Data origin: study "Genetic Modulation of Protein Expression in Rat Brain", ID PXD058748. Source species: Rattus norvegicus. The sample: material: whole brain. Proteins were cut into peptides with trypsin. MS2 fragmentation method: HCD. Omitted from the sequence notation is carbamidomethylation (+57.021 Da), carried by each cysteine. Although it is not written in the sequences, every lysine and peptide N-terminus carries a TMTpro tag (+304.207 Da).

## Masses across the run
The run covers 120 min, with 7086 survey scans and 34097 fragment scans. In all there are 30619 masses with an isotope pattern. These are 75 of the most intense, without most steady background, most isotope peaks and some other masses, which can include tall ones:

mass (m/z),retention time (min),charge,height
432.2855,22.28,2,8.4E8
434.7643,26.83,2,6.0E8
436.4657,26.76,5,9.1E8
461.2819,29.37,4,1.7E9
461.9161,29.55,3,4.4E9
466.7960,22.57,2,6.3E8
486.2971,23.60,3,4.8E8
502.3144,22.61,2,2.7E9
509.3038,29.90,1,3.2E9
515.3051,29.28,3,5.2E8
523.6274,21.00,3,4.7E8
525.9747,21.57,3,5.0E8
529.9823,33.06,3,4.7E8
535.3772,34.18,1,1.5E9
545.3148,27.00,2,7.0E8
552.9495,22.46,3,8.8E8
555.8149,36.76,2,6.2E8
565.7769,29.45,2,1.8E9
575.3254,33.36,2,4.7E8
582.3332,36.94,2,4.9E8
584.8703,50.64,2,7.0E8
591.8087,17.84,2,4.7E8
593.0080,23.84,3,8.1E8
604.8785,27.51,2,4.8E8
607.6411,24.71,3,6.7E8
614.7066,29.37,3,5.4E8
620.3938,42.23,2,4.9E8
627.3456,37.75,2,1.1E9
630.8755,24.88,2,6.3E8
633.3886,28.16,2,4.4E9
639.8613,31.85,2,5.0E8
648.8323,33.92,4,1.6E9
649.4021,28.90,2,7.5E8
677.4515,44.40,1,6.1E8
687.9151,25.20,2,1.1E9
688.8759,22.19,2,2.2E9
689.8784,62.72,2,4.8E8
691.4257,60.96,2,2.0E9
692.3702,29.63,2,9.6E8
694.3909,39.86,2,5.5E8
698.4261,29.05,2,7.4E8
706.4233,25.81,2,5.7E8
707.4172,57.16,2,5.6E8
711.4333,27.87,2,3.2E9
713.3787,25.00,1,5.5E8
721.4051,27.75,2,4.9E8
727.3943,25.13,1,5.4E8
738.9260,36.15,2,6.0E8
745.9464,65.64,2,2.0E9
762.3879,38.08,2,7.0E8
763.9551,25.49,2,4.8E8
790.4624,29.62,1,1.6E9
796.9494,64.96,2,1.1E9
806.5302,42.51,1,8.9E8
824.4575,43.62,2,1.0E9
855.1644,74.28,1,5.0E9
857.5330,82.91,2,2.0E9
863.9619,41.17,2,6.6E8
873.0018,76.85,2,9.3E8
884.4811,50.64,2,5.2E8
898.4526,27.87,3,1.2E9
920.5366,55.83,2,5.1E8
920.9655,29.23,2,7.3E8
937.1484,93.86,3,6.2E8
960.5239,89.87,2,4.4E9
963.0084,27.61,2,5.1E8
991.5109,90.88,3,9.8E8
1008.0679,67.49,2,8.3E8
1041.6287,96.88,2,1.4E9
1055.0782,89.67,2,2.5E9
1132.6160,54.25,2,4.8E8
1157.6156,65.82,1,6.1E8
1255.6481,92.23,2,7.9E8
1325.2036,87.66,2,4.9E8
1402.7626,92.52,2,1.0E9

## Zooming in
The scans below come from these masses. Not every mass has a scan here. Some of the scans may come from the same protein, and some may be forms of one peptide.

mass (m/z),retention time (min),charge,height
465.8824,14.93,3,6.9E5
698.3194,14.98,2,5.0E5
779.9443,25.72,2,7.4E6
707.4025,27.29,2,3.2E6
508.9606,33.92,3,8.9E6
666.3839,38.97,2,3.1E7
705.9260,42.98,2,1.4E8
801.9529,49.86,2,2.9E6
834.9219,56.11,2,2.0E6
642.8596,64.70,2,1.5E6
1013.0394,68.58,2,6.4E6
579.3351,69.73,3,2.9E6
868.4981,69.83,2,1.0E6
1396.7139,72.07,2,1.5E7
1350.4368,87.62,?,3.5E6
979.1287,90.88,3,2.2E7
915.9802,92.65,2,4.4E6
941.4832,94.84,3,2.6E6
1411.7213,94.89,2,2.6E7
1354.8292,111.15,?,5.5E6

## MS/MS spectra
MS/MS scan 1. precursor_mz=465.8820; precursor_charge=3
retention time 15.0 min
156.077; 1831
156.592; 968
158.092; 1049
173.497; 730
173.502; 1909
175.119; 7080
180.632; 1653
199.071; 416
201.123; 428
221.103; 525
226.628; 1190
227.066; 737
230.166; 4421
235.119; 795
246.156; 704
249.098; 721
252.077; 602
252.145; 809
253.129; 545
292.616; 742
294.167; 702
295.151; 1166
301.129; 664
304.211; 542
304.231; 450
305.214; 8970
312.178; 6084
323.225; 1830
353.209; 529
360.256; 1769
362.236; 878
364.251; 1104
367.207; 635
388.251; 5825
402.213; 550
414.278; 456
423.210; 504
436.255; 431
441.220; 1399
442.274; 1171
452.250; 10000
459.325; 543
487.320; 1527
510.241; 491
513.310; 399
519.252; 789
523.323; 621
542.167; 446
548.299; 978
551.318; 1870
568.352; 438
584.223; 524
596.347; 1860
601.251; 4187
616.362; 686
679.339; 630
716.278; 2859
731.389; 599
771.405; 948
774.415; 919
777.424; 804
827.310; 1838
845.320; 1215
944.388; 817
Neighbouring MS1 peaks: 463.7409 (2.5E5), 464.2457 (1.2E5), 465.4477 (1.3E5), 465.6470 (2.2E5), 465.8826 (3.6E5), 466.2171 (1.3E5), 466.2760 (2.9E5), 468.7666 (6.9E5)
Ions assigned: 175.119 is y1 +R, 312.178 is y2 +H, 156.592 is y2++, 441.220 is y3 +E, 601.251 is y4 +C, 301.129 is y4++, 716.278 is y5 +D, 845.320 is y6 +E, 944.388 is y7 +V, 452.250 is b1 +M[Oxidation], 551.318 is b2 +V, 158.092 is y1-NH3, 294.167 is y2-H2O, 295.151 is y2-NH3, 423.210 is y3-H2O, 584.223 is y4-NH3, 292.616 is y4-NH3++, 827.310 is y6-H2O, 487.320 is b2-CH4SO, 616.362 is b3-CH4SO, 731.389 is b4-CH4SO, 523.323 is a2, 542.167 is internal DCEH, 305.214 is intact tag
Suggested sequence: M[Oxidation]VEDCEHR, probability 99%

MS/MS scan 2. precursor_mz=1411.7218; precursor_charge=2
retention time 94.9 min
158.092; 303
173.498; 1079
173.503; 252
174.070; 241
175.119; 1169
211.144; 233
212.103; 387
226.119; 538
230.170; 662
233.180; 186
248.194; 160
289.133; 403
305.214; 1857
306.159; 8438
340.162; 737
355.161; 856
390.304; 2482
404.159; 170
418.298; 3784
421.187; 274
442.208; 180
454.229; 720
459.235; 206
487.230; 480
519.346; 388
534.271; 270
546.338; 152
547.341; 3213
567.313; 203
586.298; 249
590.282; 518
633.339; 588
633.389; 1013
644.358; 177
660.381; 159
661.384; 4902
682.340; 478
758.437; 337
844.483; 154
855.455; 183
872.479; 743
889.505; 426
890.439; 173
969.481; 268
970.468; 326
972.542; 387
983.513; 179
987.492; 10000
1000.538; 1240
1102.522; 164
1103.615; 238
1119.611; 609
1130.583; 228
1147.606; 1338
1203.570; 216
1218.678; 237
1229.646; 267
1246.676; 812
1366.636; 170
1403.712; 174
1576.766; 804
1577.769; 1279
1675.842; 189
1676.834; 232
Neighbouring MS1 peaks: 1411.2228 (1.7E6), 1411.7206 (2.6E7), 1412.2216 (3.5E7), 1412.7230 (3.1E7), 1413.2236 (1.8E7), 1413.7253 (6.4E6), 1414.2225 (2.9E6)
Ions assigned: 175.119 is y1 +R, 306.159 is y2 +M, 421.187 is y3 +D, 534.271 is y4 +L, 633.339 is y5 +V, 890.439 is y7 +QE, 987.492 is y8 +P, 1102.522 is y9 +D, 1203.570 is y10 +T, 1366.636 is y11 +Y, 1576.766 is y13 +PL, 1675.842 is y14 +V, 418.298 is b1 +I, 547.341 is b2 +E, 661.384 is b3 +N, 758.437 is b4 +P, 872.479 is b5 +N, 1000.538 is b6 +Q, 1147.606 is b7 +F, 1246.676 is b8 +V, 158.092 is y1-NH3, 289.133 is y2-NH3, 404.159 is y3-NH3, 969.481 is y8-H2O, 970.468 is y8-NH3, 644.358 is b3-NH3, 855.455 is b5-NH3, 983.513 is b6-NH3, 1130.583 is b7-NH3, 1229.646 is b8-NH3, 390.304 is a1, 519.346 is a2, 633.389 is a3, 844.483 is a5, 972.542 is a6, 1119.611 is a7, 1218.678 is a8, 211.144 is internal PL, 212.103 is internal NP, 226.119 is internal PQ, 340.162 is internal PNQ, 355.161 is internal PQE, 454.229 is internal PQEV, 487.230 is internal PNQF, 567.313 is internal PQEVL, 586.298 is internal PNQFV, 590.282 is internal PLYTD, 682.340 is internal PQEVLD, 305.214 is intact tag, 1577.769 is y13 isotope, 1676.834 is y14 isotope
Suggested sequence: IENPNQFVPLYTDPQEVLDMR, probability 99%

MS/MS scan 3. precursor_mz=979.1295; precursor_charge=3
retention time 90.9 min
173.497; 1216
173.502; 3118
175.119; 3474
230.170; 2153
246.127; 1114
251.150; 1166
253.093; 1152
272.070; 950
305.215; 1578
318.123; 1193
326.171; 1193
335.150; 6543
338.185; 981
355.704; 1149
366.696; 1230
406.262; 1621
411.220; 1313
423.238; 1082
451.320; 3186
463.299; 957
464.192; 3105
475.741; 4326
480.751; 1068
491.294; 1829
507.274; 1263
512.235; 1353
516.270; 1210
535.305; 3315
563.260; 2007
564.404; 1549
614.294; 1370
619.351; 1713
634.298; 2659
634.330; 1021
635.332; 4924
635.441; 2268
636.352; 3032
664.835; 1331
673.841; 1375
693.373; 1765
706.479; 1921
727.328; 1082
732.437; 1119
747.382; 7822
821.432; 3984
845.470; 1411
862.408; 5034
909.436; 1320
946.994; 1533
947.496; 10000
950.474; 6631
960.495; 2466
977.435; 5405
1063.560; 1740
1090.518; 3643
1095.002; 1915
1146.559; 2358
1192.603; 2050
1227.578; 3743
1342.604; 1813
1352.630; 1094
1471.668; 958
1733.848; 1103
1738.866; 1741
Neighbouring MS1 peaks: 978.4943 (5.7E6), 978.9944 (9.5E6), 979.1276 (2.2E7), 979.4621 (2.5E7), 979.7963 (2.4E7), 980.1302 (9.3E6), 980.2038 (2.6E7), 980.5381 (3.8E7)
Ions assigned: 175.119 is y1 +R, 335.150 is y2 +C, 464.192 is y3 +E, 563.260 is y4 +V, 634.298 is y5 +A, 747.382 is y6 +L, 862.408 is y7 +D, 977.435 is y8 +D, 1090.518 is y9 +L, 1227.578 is y10 +H, 614.294 is y10++, 1342.604 is y11 +D, 406.262 is b1 +T, 535.305 is b2 +E, 636.352 is b3 +T, 693.373 is b4 +G, 821.432 is b5 +Q, 950.474 is b6 +E, 1063.560 is b7 +L, 1192.603 is b8 +E, 1352.630 is b9 +C, 1095.002 is b16++, 318.123 is y2-NH3, 727.328 is y12-NH3++, 251.150 is internal HL, 253.093 is internal DH, 305.215 is intact tag
Suggested sequence: TETGQELECLQDHLDDLAVECR, probability 99%

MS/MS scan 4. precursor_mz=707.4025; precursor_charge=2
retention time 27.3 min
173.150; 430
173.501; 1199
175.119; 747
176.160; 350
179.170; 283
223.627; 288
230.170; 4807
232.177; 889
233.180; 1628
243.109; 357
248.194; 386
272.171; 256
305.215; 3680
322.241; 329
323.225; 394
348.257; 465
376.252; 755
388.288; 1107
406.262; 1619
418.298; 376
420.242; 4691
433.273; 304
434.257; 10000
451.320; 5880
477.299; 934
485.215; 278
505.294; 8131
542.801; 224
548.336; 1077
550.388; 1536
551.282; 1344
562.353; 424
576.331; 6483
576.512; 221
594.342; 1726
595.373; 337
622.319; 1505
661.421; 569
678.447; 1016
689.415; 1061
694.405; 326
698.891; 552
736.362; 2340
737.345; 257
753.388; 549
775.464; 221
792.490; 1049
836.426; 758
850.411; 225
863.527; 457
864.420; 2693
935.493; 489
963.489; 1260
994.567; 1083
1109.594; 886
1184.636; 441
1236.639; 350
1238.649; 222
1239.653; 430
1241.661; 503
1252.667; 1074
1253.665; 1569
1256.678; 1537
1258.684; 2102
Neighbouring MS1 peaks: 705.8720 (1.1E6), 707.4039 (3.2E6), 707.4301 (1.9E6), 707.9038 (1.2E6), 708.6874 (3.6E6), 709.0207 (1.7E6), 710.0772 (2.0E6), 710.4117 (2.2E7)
Ions assigned: 451.320 is y1 +K, 550.388 is y2 +V, 678.447 is y3 +Q, 792.490 is y4 +N, 863.527 is y5 +A, 994.567 is y6 +M, 420.242 is b1 +D, 551.282 is b2 +M, 622.319 is b3 +A, 736.362 is b4 +N, 864.420 is b5 +Q, 963.489 is b6 +V, 661.421 is y3-NH3, 775.464 is y4-NH3, 836.426 is a5, 935.493 is a6, 698.891 is precursor-NH3++, 305.215 is intact tag
Suggested sequence: DMANQVK, probability 99%

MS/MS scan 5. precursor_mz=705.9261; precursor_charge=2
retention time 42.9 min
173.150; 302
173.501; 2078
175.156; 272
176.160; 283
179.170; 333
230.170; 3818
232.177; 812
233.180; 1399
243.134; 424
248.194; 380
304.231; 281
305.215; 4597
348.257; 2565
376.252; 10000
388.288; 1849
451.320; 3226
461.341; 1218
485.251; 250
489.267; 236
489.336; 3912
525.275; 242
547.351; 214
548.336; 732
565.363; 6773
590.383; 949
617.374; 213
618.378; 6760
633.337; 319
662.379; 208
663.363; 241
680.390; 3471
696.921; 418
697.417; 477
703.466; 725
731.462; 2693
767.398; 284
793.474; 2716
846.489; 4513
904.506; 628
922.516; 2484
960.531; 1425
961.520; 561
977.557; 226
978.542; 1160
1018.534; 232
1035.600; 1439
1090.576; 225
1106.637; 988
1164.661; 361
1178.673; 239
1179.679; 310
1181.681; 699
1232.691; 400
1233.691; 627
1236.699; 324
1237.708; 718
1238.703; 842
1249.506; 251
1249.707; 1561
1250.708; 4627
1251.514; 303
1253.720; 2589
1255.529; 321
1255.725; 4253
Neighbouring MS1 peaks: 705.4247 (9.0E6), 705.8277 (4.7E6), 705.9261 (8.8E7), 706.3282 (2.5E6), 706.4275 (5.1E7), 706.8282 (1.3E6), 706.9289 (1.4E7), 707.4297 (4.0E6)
Ions assigned: 451.320 is y1 +K, 565.363 is y2 +N, 680.390 is y3 +D, 793.474 is y4 +I, 922.516 is y5 +E, 1035.600 is y6 +I, 376.252 is b1 +A, 489.336 is b2 +I, 618.378 is b3 +E, 731.462 is b4 +I, 846.489 is b5 +D, 960.531 is b6 +N, 547.351 is y2-H2O, 548.336 is y2-NH3, 662.379 is y3-H2O, 663.363 is y3-NH3, 904.506 is y5-H2O, 348.257 is a1, 461.341 is a2, 590.383 is a3, 703.466 is a4, 696.921 is precursor-H2O++, 697.417 is precursor-NH3++, 243.134 is internal IE, 305.215 is intact tag
Suggested sequence: AIEIDNK, probability 99%

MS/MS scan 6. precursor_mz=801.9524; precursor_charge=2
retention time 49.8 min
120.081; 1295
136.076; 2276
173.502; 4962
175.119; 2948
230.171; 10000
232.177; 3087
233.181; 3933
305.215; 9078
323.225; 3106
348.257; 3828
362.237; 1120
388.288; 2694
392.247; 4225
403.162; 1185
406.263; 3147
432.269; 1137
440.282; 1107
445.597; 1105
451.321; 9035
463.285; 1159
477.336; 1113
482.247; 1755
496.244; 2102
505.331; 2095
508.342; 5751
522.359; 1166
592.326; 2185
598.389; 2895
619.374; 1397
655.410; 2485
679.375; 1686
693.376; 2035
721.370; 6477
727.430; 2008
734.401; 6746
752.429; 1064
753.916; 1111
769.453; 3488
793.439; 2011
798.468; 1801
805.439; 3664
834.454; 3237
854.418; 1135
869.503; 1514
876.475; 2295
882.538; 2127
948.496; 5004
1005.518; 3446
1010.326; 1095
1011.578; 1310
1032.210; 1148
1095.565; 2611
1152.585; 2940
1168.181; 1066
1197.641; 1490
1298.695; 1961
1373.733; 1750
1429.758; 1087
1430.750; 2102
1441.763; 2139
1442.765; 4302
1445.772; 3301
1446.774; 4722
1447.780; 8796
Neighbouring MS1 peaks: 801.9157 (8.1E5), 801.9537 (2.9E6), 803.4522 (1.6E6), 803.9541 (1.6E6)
Ions assigned: 451.321 is y1 +K, 508.342 is y2 +G, 655.410 is y3 +F, 769.453 is y4 +N, 882.538 is y5 +I, 1011.578 is y6 +E, 1197.641 is y8 +GE, 406.263 is b1 +T, 463.285 is b2 +G, 592.326 is b3 +E, 721.370 is b4 +E, 834.454 is b5 +I, 948.496 is b6 +N, 1095.565 is b7 +F, 1152.585 is b8 +G, 752.429 is y4-NH3, 693.376 is a4, 793.439 is precursor-NH3++, 120.081 is F immonium, 305.215 is intact tag
Suggested sequence: TGEEINFGK, probability 99%

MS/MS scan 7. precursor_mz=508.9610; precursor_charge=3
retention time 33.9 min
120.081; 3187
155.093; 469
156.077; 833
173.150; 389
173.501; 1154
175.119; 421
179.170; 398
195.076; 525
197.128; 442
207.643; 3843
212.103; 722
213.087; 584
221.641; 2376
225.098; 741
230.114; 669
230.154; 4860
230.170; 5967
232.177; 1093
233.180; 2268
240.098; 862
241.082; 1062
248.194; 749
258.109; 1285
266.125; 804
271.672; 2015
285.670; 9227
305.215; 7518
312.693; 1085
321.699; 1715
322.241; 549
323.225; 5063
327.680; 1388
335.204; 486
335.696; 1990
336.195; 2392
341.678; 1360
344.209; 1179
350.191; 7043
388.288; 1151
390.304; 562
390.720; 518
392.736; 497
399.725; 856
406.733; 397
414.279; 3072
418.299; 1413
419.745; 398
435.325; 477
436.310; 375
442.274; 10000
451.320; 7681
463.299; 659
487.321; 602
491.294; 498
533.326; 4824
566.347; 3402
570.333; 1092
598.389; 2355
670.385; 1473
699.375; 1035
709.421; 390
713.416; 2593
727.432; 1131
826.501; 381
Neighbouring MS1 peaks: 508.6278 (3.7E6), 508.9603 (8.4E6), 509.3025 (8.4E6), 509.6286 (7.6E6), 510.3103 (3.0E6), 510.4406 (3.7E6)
Ions assigned: 451.320 is y1 +K, 566.347 is y2 +D, 713.416 is y3 +F, 826.501 is y4 +I, 442.274 is b1 +H, 221.641 is b1++, 570.333 is b2 +Q, 285.670 is b2++, 699.375 is b3 +E, 350.191 is b3++, 406.733 is b4++ +I, 341.678 is b3-NH3++, 414.279 is a1, 230.114 is internal QE-CO, 240.098 is internal QE-H2O, 258.109 is internal QE, 120.081 is F immonium, 305.215 is intact tag
Suggested sequence: HQEIFDK, probability 95%

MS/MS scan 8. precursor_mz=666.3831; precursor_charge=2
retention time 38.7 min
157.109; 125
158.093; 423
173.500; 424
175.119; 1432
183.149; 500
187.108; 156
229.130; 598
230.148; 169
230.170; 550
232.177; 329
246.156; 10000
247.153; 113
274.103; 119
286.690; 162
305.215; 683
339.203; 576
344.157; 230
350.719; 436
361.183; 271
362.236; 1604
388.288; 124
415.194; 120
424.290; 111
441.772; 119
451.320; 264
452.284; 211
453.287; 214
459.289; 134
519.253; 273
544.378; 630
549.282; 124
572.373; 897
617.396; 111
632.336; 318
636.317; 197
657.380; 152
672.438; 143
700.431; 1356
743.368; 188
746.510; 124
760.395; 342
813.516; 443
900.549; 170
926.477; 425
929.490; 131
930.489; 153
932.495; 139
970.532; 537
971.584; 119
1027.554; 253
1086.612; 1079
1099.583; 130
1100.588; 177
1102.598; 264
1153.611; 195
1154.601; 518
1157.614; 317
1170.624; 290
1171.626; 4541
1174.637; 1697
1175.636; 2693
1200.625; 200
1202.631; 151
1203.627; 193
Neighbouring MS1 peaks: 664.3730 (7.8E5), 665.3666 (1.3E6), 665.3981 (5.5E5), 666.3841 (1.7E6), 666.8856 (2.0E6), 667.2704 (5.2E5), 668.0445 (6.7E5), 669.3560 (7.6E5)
Ions assigned: 175.119 is y1 +R, 246.156 is y2 +A, 361.183 is y3 +D, 519.253 is y5 +SA, 632.336 is y6 +L, 760.395 is y7 +Q, 970.532 is y9 +PI, 362.236 is b1 +G, 459.289 is b2 +P, 572.373 is b3 +I, 700.431 is b4 +Q, 813.516 is b5 +L, 900.549 is b6 +S, 971.584 is b7 +A, 1086.612 is b8 +D, 157.109 is y1-H2O, 158.093 is y1-NH3, 229.130 is y2-NH3, 344.157 is y3-NH3, 415.194 is y4-NH3, 743.368 is y7-NH3, 544.378 is a3, 672.438 is a4, 657.380 is precursor-H2O++, 274.103 is internal SAD, 339.203 is internal PIQ, 452.284 is internal PIQL, 305.215 is intact tag
Suggested sequence: GPIQLSADAR, probability 99%

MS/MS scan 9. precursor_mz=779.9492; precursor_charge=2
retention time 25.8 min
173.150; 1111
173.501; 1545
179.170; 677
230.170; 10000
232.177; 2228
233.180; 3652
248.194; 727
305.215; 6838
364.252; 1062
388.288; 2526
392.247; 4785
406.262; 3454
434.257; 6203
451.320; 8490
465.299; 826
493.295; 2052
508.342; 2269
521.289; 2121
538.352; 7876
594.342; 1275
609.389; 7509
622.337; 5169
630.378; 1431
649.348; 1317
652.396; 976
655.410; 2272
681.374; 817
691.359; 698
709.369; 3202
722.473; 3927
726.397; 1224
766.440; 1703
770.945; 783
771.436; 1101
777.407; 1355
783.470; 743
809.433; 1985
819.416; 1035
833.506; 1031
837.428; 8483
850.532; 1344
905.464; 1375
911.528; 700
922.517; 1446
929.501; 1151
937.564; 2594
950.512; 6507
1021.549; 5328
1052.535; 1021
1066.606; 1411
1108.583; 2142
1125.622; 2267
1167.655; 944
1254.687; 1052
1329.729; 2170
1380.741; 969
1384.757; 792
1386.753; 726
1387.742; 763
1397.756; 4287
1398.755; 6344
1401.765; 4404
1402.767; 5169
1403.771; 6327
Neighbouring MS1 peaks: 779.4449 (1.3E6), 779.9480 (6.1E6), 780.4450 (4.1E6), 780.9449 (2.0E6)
Ions assigned: 451.320 is y1 +K, 538.352 is y2 +S, 609.389 is y3 +A, 722.473 is y4 +L, 850.532 is y5 +Q, 937.564 is y6 +S, 1066.606 is y7 +E, 1167.655 is y8 +T, 392.247 is b1 +S, 493.295 is b2 +T, 622.337 is b3 +E, 709.369 is b4 +S, 837.428 is b5 +Q, 950.512 is b6 +L, 1021.549 is b7 +A, 1108.583 is b8 +S, 833.506 is y5-NH3, 691.359 is b4-H2O, 819.416 is b5-H2O, 364.252 is a1, 465.299 is a2, 594.342 is a3, 681.374 is a4, 809.433 is a5, 922.517 is a6, 770.945 is precursor-H2O++, 771.436 is precursor-NH3++, 305.215 is intact tag
Suggested sequence: STESQLASK, probability 99%
Likely also present: EPVYNSNK, 2+, precursor 779.94. Ions: 630.378 is b3, 652.396 is y3, 766.440 is y4, 929.501 is y5, 1125.622 is y7

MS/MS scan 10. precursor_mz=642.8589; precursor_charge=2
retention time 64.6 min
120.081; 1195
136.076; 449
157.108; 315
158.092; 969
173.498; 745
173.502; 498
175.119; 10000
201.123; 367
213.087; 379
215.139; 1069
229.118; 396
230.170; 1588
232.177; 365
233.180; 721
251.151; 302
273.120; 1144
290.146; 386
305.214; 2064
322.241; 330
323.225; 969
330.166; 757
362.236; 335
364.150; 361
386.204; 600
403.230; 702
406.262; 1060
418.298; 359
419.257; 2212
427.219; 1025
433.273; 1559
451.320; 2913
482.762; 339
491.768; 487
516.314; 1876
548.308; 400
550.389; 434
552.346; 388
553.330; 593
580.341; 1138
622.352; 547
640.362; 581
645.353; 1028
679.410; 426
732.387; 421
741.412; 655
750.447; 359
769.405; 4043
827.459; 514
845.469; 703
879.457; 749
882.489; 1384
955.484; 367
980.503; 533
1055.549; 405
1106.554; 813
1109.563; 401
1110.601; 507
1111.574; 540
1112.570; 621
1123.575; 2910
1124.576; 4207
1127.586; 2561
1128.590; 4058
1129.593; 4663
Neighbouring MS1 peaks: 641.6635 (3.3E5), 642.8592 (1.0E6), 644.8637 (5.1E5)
Ions assigned: 175.119 is y1 +R, 290.146 is y2 +D, 403.230 is y3 +L, 516.314 is y4 +I, 645.353 is y5 +E, 732.387 is y6 +S, 879.457 is y7 +F, 406.262 is b1 +T, 553.330 is b2 +F, 640.362 is b3 +S, 769.405 is b4 +E, 882.489 is b5 +I, 1110.601 is b7 +LD, 157.108 is y1-H2O, 158.092 is y1-NH3, 273.120 is y2-NH3, 386.204 is y3-NH3, 622.352 is b3-H2O, 741.412 is a4, 330.166 is internal SEI, 364.150 is internal FSE, 120.081 is F immonium, 305.214 is intact tag
Suggested sequence: TFSEILDR, probability 99%

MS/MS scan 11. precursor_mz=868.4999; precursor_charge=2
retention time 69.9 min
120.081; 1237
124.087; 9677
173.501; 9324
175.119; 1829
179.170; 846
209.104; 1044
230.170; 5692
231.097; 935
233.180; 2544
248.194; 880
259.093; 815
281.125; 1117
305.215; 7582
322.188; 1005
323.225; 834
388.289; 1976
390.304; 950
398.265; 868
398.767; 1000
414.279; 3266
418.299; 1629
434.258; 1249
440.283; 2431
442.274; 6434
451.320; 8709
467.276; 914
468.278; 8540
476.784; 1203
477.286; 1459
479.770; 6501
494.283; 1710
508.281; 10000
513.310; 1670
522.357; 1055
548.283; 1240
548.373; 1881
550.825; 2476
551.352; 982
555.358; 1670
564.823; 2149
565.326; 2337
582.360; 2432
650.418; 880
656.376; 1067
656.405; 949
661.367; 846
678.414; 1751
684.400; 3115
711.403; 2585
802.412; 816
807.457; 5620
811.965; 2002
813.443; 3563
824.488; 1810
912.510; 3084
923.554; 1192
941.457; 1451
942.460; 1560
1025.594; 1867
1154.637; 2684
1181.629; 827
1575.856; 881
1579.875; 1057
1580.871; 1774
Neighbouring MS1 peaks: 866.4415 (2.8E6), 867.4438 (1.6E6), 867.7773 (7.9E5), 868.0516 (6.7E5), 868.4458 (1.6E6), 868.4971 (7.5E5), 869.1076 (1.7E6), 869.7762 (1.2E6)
Ions assigned: 451.320 is y1 +K, 582.360 is y2 +M, 711.403 is y3 +E, 824.488 is y4 +L, 923.554 is y5 +V, 442.274 is b1 +H, 555.358 is b2 +L, 684.400 is b3 +E, 813.443 is b4 +E, 912.510 is b5 +V, 1025.594 is b6 +L, 1154.637 is b7 +E, 807.457 is y4-NH3, 414.279 is a1, 656.405 is a3, 305.215 is intact tag
Suggested sequence: HLEEVLEMK, probability 99%

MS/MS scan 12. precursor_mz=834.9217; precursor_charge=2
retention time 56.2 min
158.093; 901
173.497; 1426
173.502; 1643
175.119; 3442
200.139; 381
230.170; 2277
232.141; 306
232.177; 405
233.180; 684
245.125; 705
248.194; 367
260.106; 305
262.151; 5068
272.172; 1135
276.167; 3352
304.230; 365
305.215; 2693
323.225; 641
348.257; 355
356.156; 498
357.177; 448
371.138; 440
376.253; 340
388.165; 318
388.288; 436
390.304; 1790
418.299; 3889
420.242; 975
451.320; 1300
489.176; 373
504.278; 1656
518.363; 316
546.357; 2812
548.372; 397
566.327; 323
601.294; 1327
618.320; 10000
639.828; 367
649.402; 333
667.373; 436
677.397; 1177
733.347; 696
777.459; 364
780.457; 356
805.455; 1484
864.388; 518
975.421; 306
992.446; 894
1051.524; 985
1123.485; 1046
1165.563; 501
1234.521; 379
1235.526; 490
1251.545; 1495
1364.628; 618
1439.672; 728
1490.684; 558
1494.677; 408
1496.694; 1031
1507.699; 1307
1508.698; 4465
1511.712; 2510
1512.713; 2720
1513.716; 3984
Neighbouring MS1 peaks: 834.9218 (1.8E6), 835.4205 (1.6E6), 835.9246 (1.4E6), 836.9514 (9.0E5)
Ions assigned: 175.119 is y1 +R, 262.151 is y2 +S, 504.278 is y4 +LE, 618.320 is y5 +N, 733.347 is y6 +D, 864.388 is y7 +M, 992.446 is y8 +Q, 1123.485 is y9 +M, 1251.545 is y10 +Q, 418.299 is b1 +L, 546.357 is b2 +Q, 677.397 is b3 +M, 805.455 is b4 +Q, 1051.524 is b6 +MD, 1165.563 is b7 +N, 158.093 is y1-NH3, 245.125 is y2-NH3, 601.294 is y5-NH3, 975.421 is y8-NH3, 1234.521 is y10-NH3, 390.304 is a1, 518.363 is a2, 649.402 is a3, 777.459 is a4, 260.106 is internal QM, 357.177 is internal NLE, 388.165 is internal QMQ, 489.176 is internal QMDN, 305.215 is intact tag, 1235.526 is y10-NH3 isotope
Suggested sequence: LQMQMDNLESR, probability 99%

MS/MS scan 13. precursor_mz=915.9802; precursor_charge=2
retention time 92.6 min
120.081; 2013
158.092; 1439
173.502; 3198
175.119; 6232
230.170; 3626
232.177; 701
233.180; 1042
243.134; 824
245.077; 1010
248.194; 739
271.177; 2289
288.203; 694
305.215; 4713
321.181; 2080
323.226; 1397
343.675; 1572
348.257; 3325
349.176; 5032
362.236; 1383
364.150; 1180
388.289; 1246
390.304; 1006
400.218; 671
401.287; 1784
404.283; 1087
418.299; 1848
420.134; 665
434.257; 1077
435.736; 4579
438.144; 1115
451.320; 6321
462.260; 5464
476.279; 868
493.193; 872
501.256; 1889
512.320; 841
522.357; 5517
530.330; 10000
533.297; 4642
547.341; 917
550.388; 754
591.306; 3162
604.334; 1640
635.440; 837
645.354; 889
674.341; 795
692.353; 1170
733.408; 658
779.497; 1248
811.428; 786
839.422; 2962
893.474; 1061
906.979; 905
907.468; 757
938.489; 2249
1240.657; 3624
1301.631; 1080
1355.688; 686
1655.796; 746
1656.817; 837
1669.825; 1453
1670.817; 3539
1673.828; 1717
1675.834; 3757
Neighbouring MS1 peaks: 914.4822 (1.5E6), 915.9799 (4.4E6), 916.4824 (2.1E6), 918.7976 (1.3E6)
Ions assigned: 175.119 is y1 +R, 288.203 is y2 +L, 401.287 is y3 +I, 530.330 is y4 +E, 645.354 is y5 +D, 893.474 is y7 +TF, 1240.657 is y10 +TFV, 1355.688 is y11 +D, 362.236 is b1 +G, 476.279 is b2 +N, 591.306 is b3 +D, 692.353 is b4 +T, 839.422 is b5 +F, 938.489 is b6 +V, 1301.631 is b9 +TFD, 158.092 is y1-NH3, 271.177 is y2-NH3, 512.320 is y4-H2O, 674.341 is b4-H2O, 811.428 is a5, 906.979 is precursor-H2O++, 907.468 is precursor-NH3++, 364.150 is internal DTF, 493.193 is internal TFDE, 120.081 is F immonium, 305.215 is intact tag
Suggested sequence: GNDTFVTFDEILR, probability 99%

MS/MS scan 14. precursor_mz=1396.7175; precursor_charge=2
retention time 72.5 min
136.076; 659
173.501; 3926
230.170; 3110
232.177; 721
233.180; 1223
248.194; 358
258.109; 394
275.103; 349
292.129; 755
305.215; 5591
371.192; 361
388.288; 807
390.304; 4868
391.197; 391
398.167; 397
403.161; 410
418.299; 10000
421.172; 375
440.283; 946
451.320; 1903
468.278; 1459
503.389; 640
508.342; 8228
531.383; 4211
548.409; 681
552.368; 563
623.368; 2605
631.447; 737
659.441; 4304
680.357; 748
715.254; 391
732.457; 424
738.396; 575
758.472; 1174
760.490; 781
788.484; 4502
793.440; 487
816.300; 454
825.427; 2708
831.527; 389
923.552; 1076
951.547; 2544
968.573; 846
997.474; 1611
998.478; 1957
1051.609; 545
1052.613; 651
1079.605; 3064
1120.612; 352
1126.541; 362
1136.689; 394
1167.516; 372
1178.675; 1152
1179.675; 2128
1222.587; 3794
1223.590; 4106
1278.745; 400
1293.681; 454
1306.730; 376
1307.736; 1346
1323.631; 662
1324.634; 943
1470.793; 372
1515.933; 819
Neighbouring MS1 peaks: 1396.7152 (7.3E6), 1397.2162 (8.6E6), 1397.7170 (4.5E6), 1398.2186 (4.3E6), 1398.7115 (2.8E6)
Ions assigned: 451.320 is y1 +K, 508.342 is y2 +G, 623.368 is y3 +D, 738.396 is y4 +D, 825.427 is y5 +S, 997.474 is y7 +GD, 1222.587 is y9 +PQ, 1323.631 is y10 +T, 418.299 is b1 +I, 531.383 is b2 +L, 659.441 is b3 +Q, 788.484 is b4 +E, 951.547 is b5 +Y, 1079.605 is b6 +Q, 1178.675 is b7 +V, 1306.730 is b8 +Q, 390.304 is a1, 503.389 is a2, 631.447 is a3, 760.490 is a4, 923.552 is a5, 1051.609 is a6, 1278.745 is a8, 258.109 is internal QE, 292.129 is internal YQ, 371.192 is internal LQE, 391.197 is internal YQV, 398.167 is internal PQGD, 403.161 is internal QEY-H2O, 421.172 is internal QEY, 136.076 is Y immonium, 305.215 is intact tag, 998.478 is y7 isotope, 1052.613 is a6 isotope, 1223.590 is y9 isotope, 1324.634 is y10 isotope
Suggested sequence: ILQEYQVQYTPQGDSDDGK, probability 99%

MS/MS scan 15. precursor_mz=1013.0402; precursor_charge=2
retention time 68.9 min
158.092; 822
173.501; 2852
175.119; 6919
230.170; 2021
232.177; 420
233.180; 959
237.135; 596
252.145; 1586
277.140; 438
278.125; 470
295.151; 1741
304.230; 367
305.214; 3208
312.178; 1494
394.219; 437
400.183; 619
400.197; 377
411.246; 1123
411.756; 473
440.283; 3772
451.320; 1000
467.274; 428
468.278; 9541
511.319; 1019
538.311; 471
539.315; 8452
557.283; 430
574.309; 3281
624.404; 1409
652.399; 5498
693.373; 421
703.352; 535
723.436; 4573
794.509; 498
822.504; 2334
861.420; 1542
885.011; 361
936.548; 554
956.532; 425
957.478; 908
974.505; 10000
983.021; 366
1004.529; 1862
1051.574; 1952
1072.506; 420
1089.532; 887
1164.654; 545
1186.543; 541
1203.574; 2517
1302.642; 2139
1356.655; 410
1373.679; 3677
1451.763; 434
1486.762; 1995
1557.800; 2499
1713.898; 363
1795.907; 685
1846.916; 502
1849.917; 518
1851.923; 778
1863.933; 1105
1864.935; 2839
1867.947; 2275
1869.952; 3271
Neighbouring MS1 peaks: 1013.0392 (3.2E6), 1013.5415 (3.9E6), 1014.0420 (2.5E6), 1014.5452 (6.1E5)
Ions assigned: 175.119 is y1 +R, 312.178 is y2 +H, 411.246 is y3 +V, 574.309 is y4 +Y, 703.352 is y5 +E, 861.420 is y7 +GT, 974.505 is y8 +L, 1089.532 is y9 +D, 1203.574 is y10 +N, 1302.642 is y11 +V, 1373.679 is y12 +A, 1486.762 is y13 +I, 1557.800 is y14 +A, 468.278 is b1 +Y, 539.315 is b2 +A, 652.399 is b3 +I, 723.436 is b4 +A, 822.504 is b5 +V, 936.548 is b6 +N, 1051.574 is b7 +D, 1164.654 is b8 +L, 1451.763 is b11 +GTE, 1713.898 is b13 +YV, 158.092 is y1-NH3, 295.151 is y2-NH3, 394.219 is y3-NH3, 557.283 is y4-NH3, 957.478 is y8-NH3, 1072.506 is y9-NH3, 1186.543 is y10-NH3, 1356.655 is y12-NH3, 440.283 is a1, 511.319 is a2, 624.404 is a3, 794.509 is a5, 1004.529 is precursor-NH3++, 237.135 is internal VH, 400.183 is internal AVND, 400.197 is internal YVH, 305.214 is intact tag
Suggested sequence: YAIAVNDLGTEYVHR, probability 99%

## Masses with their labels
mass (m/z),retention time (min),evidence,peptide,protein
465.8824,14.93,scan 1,M[Oxidation]VEDCEHR,Glg1
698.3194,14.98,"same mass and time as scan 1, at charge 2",M[Oxidation]VEDCEHR,Glg1
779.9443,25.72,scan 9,STESQLASK,Add2
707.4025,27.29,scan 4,DMANQVK,Park7
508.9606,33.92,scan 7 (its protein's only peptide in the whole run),HQEIFDK,Dock1 (rests on one peptide)
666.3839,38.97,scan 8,GPIQLSADAR,Map6
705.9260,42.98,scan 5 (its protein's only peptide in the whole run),AIEIDNK,Tomm70 (rests on one peptide)
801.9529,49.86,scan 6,TGEEINFGK,Mre11
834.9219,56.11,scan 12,LQMQMDNLESR,Plxna4
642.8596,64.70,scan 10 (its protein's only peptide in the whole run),TFSEILDR,Slc22a8 (rests on one peptide)
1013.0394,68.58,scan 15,YAIAVNDLGTEYVHR,Gls
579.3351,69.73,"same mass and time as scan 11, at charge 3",HLEEVLEMK,Erc1
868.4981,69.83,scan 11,HLEEVLEMK,Erc1
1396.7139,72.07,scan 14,ILQEYQVQYTPQGDSDDGK,Gls
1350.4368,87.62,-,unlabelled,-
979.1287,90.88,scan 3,TETGQELECLQDHLDDLAVECR,Glg1
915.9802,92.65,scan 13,GNDTFVTFDEILR,Mre11
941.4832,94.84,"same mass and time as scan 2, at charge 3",IENPNQFVPLYTDPQEVLDMR,Add2
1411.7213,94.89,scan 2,IENPNQFVPLYTDPQEVLDMR,Add2
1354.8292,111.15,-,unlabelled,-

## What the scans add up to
- Scans 1 and 3: 2 peptides of Golgi apparatus protein 1 (Glg1, Q62638). These scans cover residues 530-537 and 643-664 of its 1171 residues.
- Scans 2 and 9: 2 peptides of Beta-adducin (Add2, Q05764). These scans cover residues 479-499 and 532-540 of its 725 residues.
- Scans 6 and 13: 2 peptides of Double-strand break repair protein MRE11 (Mre11, Q9JIM0). These scans cover residues 33-45 and 408-416 of its 706 residues.
- Scans 14 and 15: 2 peptides of Glutaminase kidney isoform, mitochondrial (Gls, P13264). These scans cover residues 298-312 and 643-661 of its 674 residues.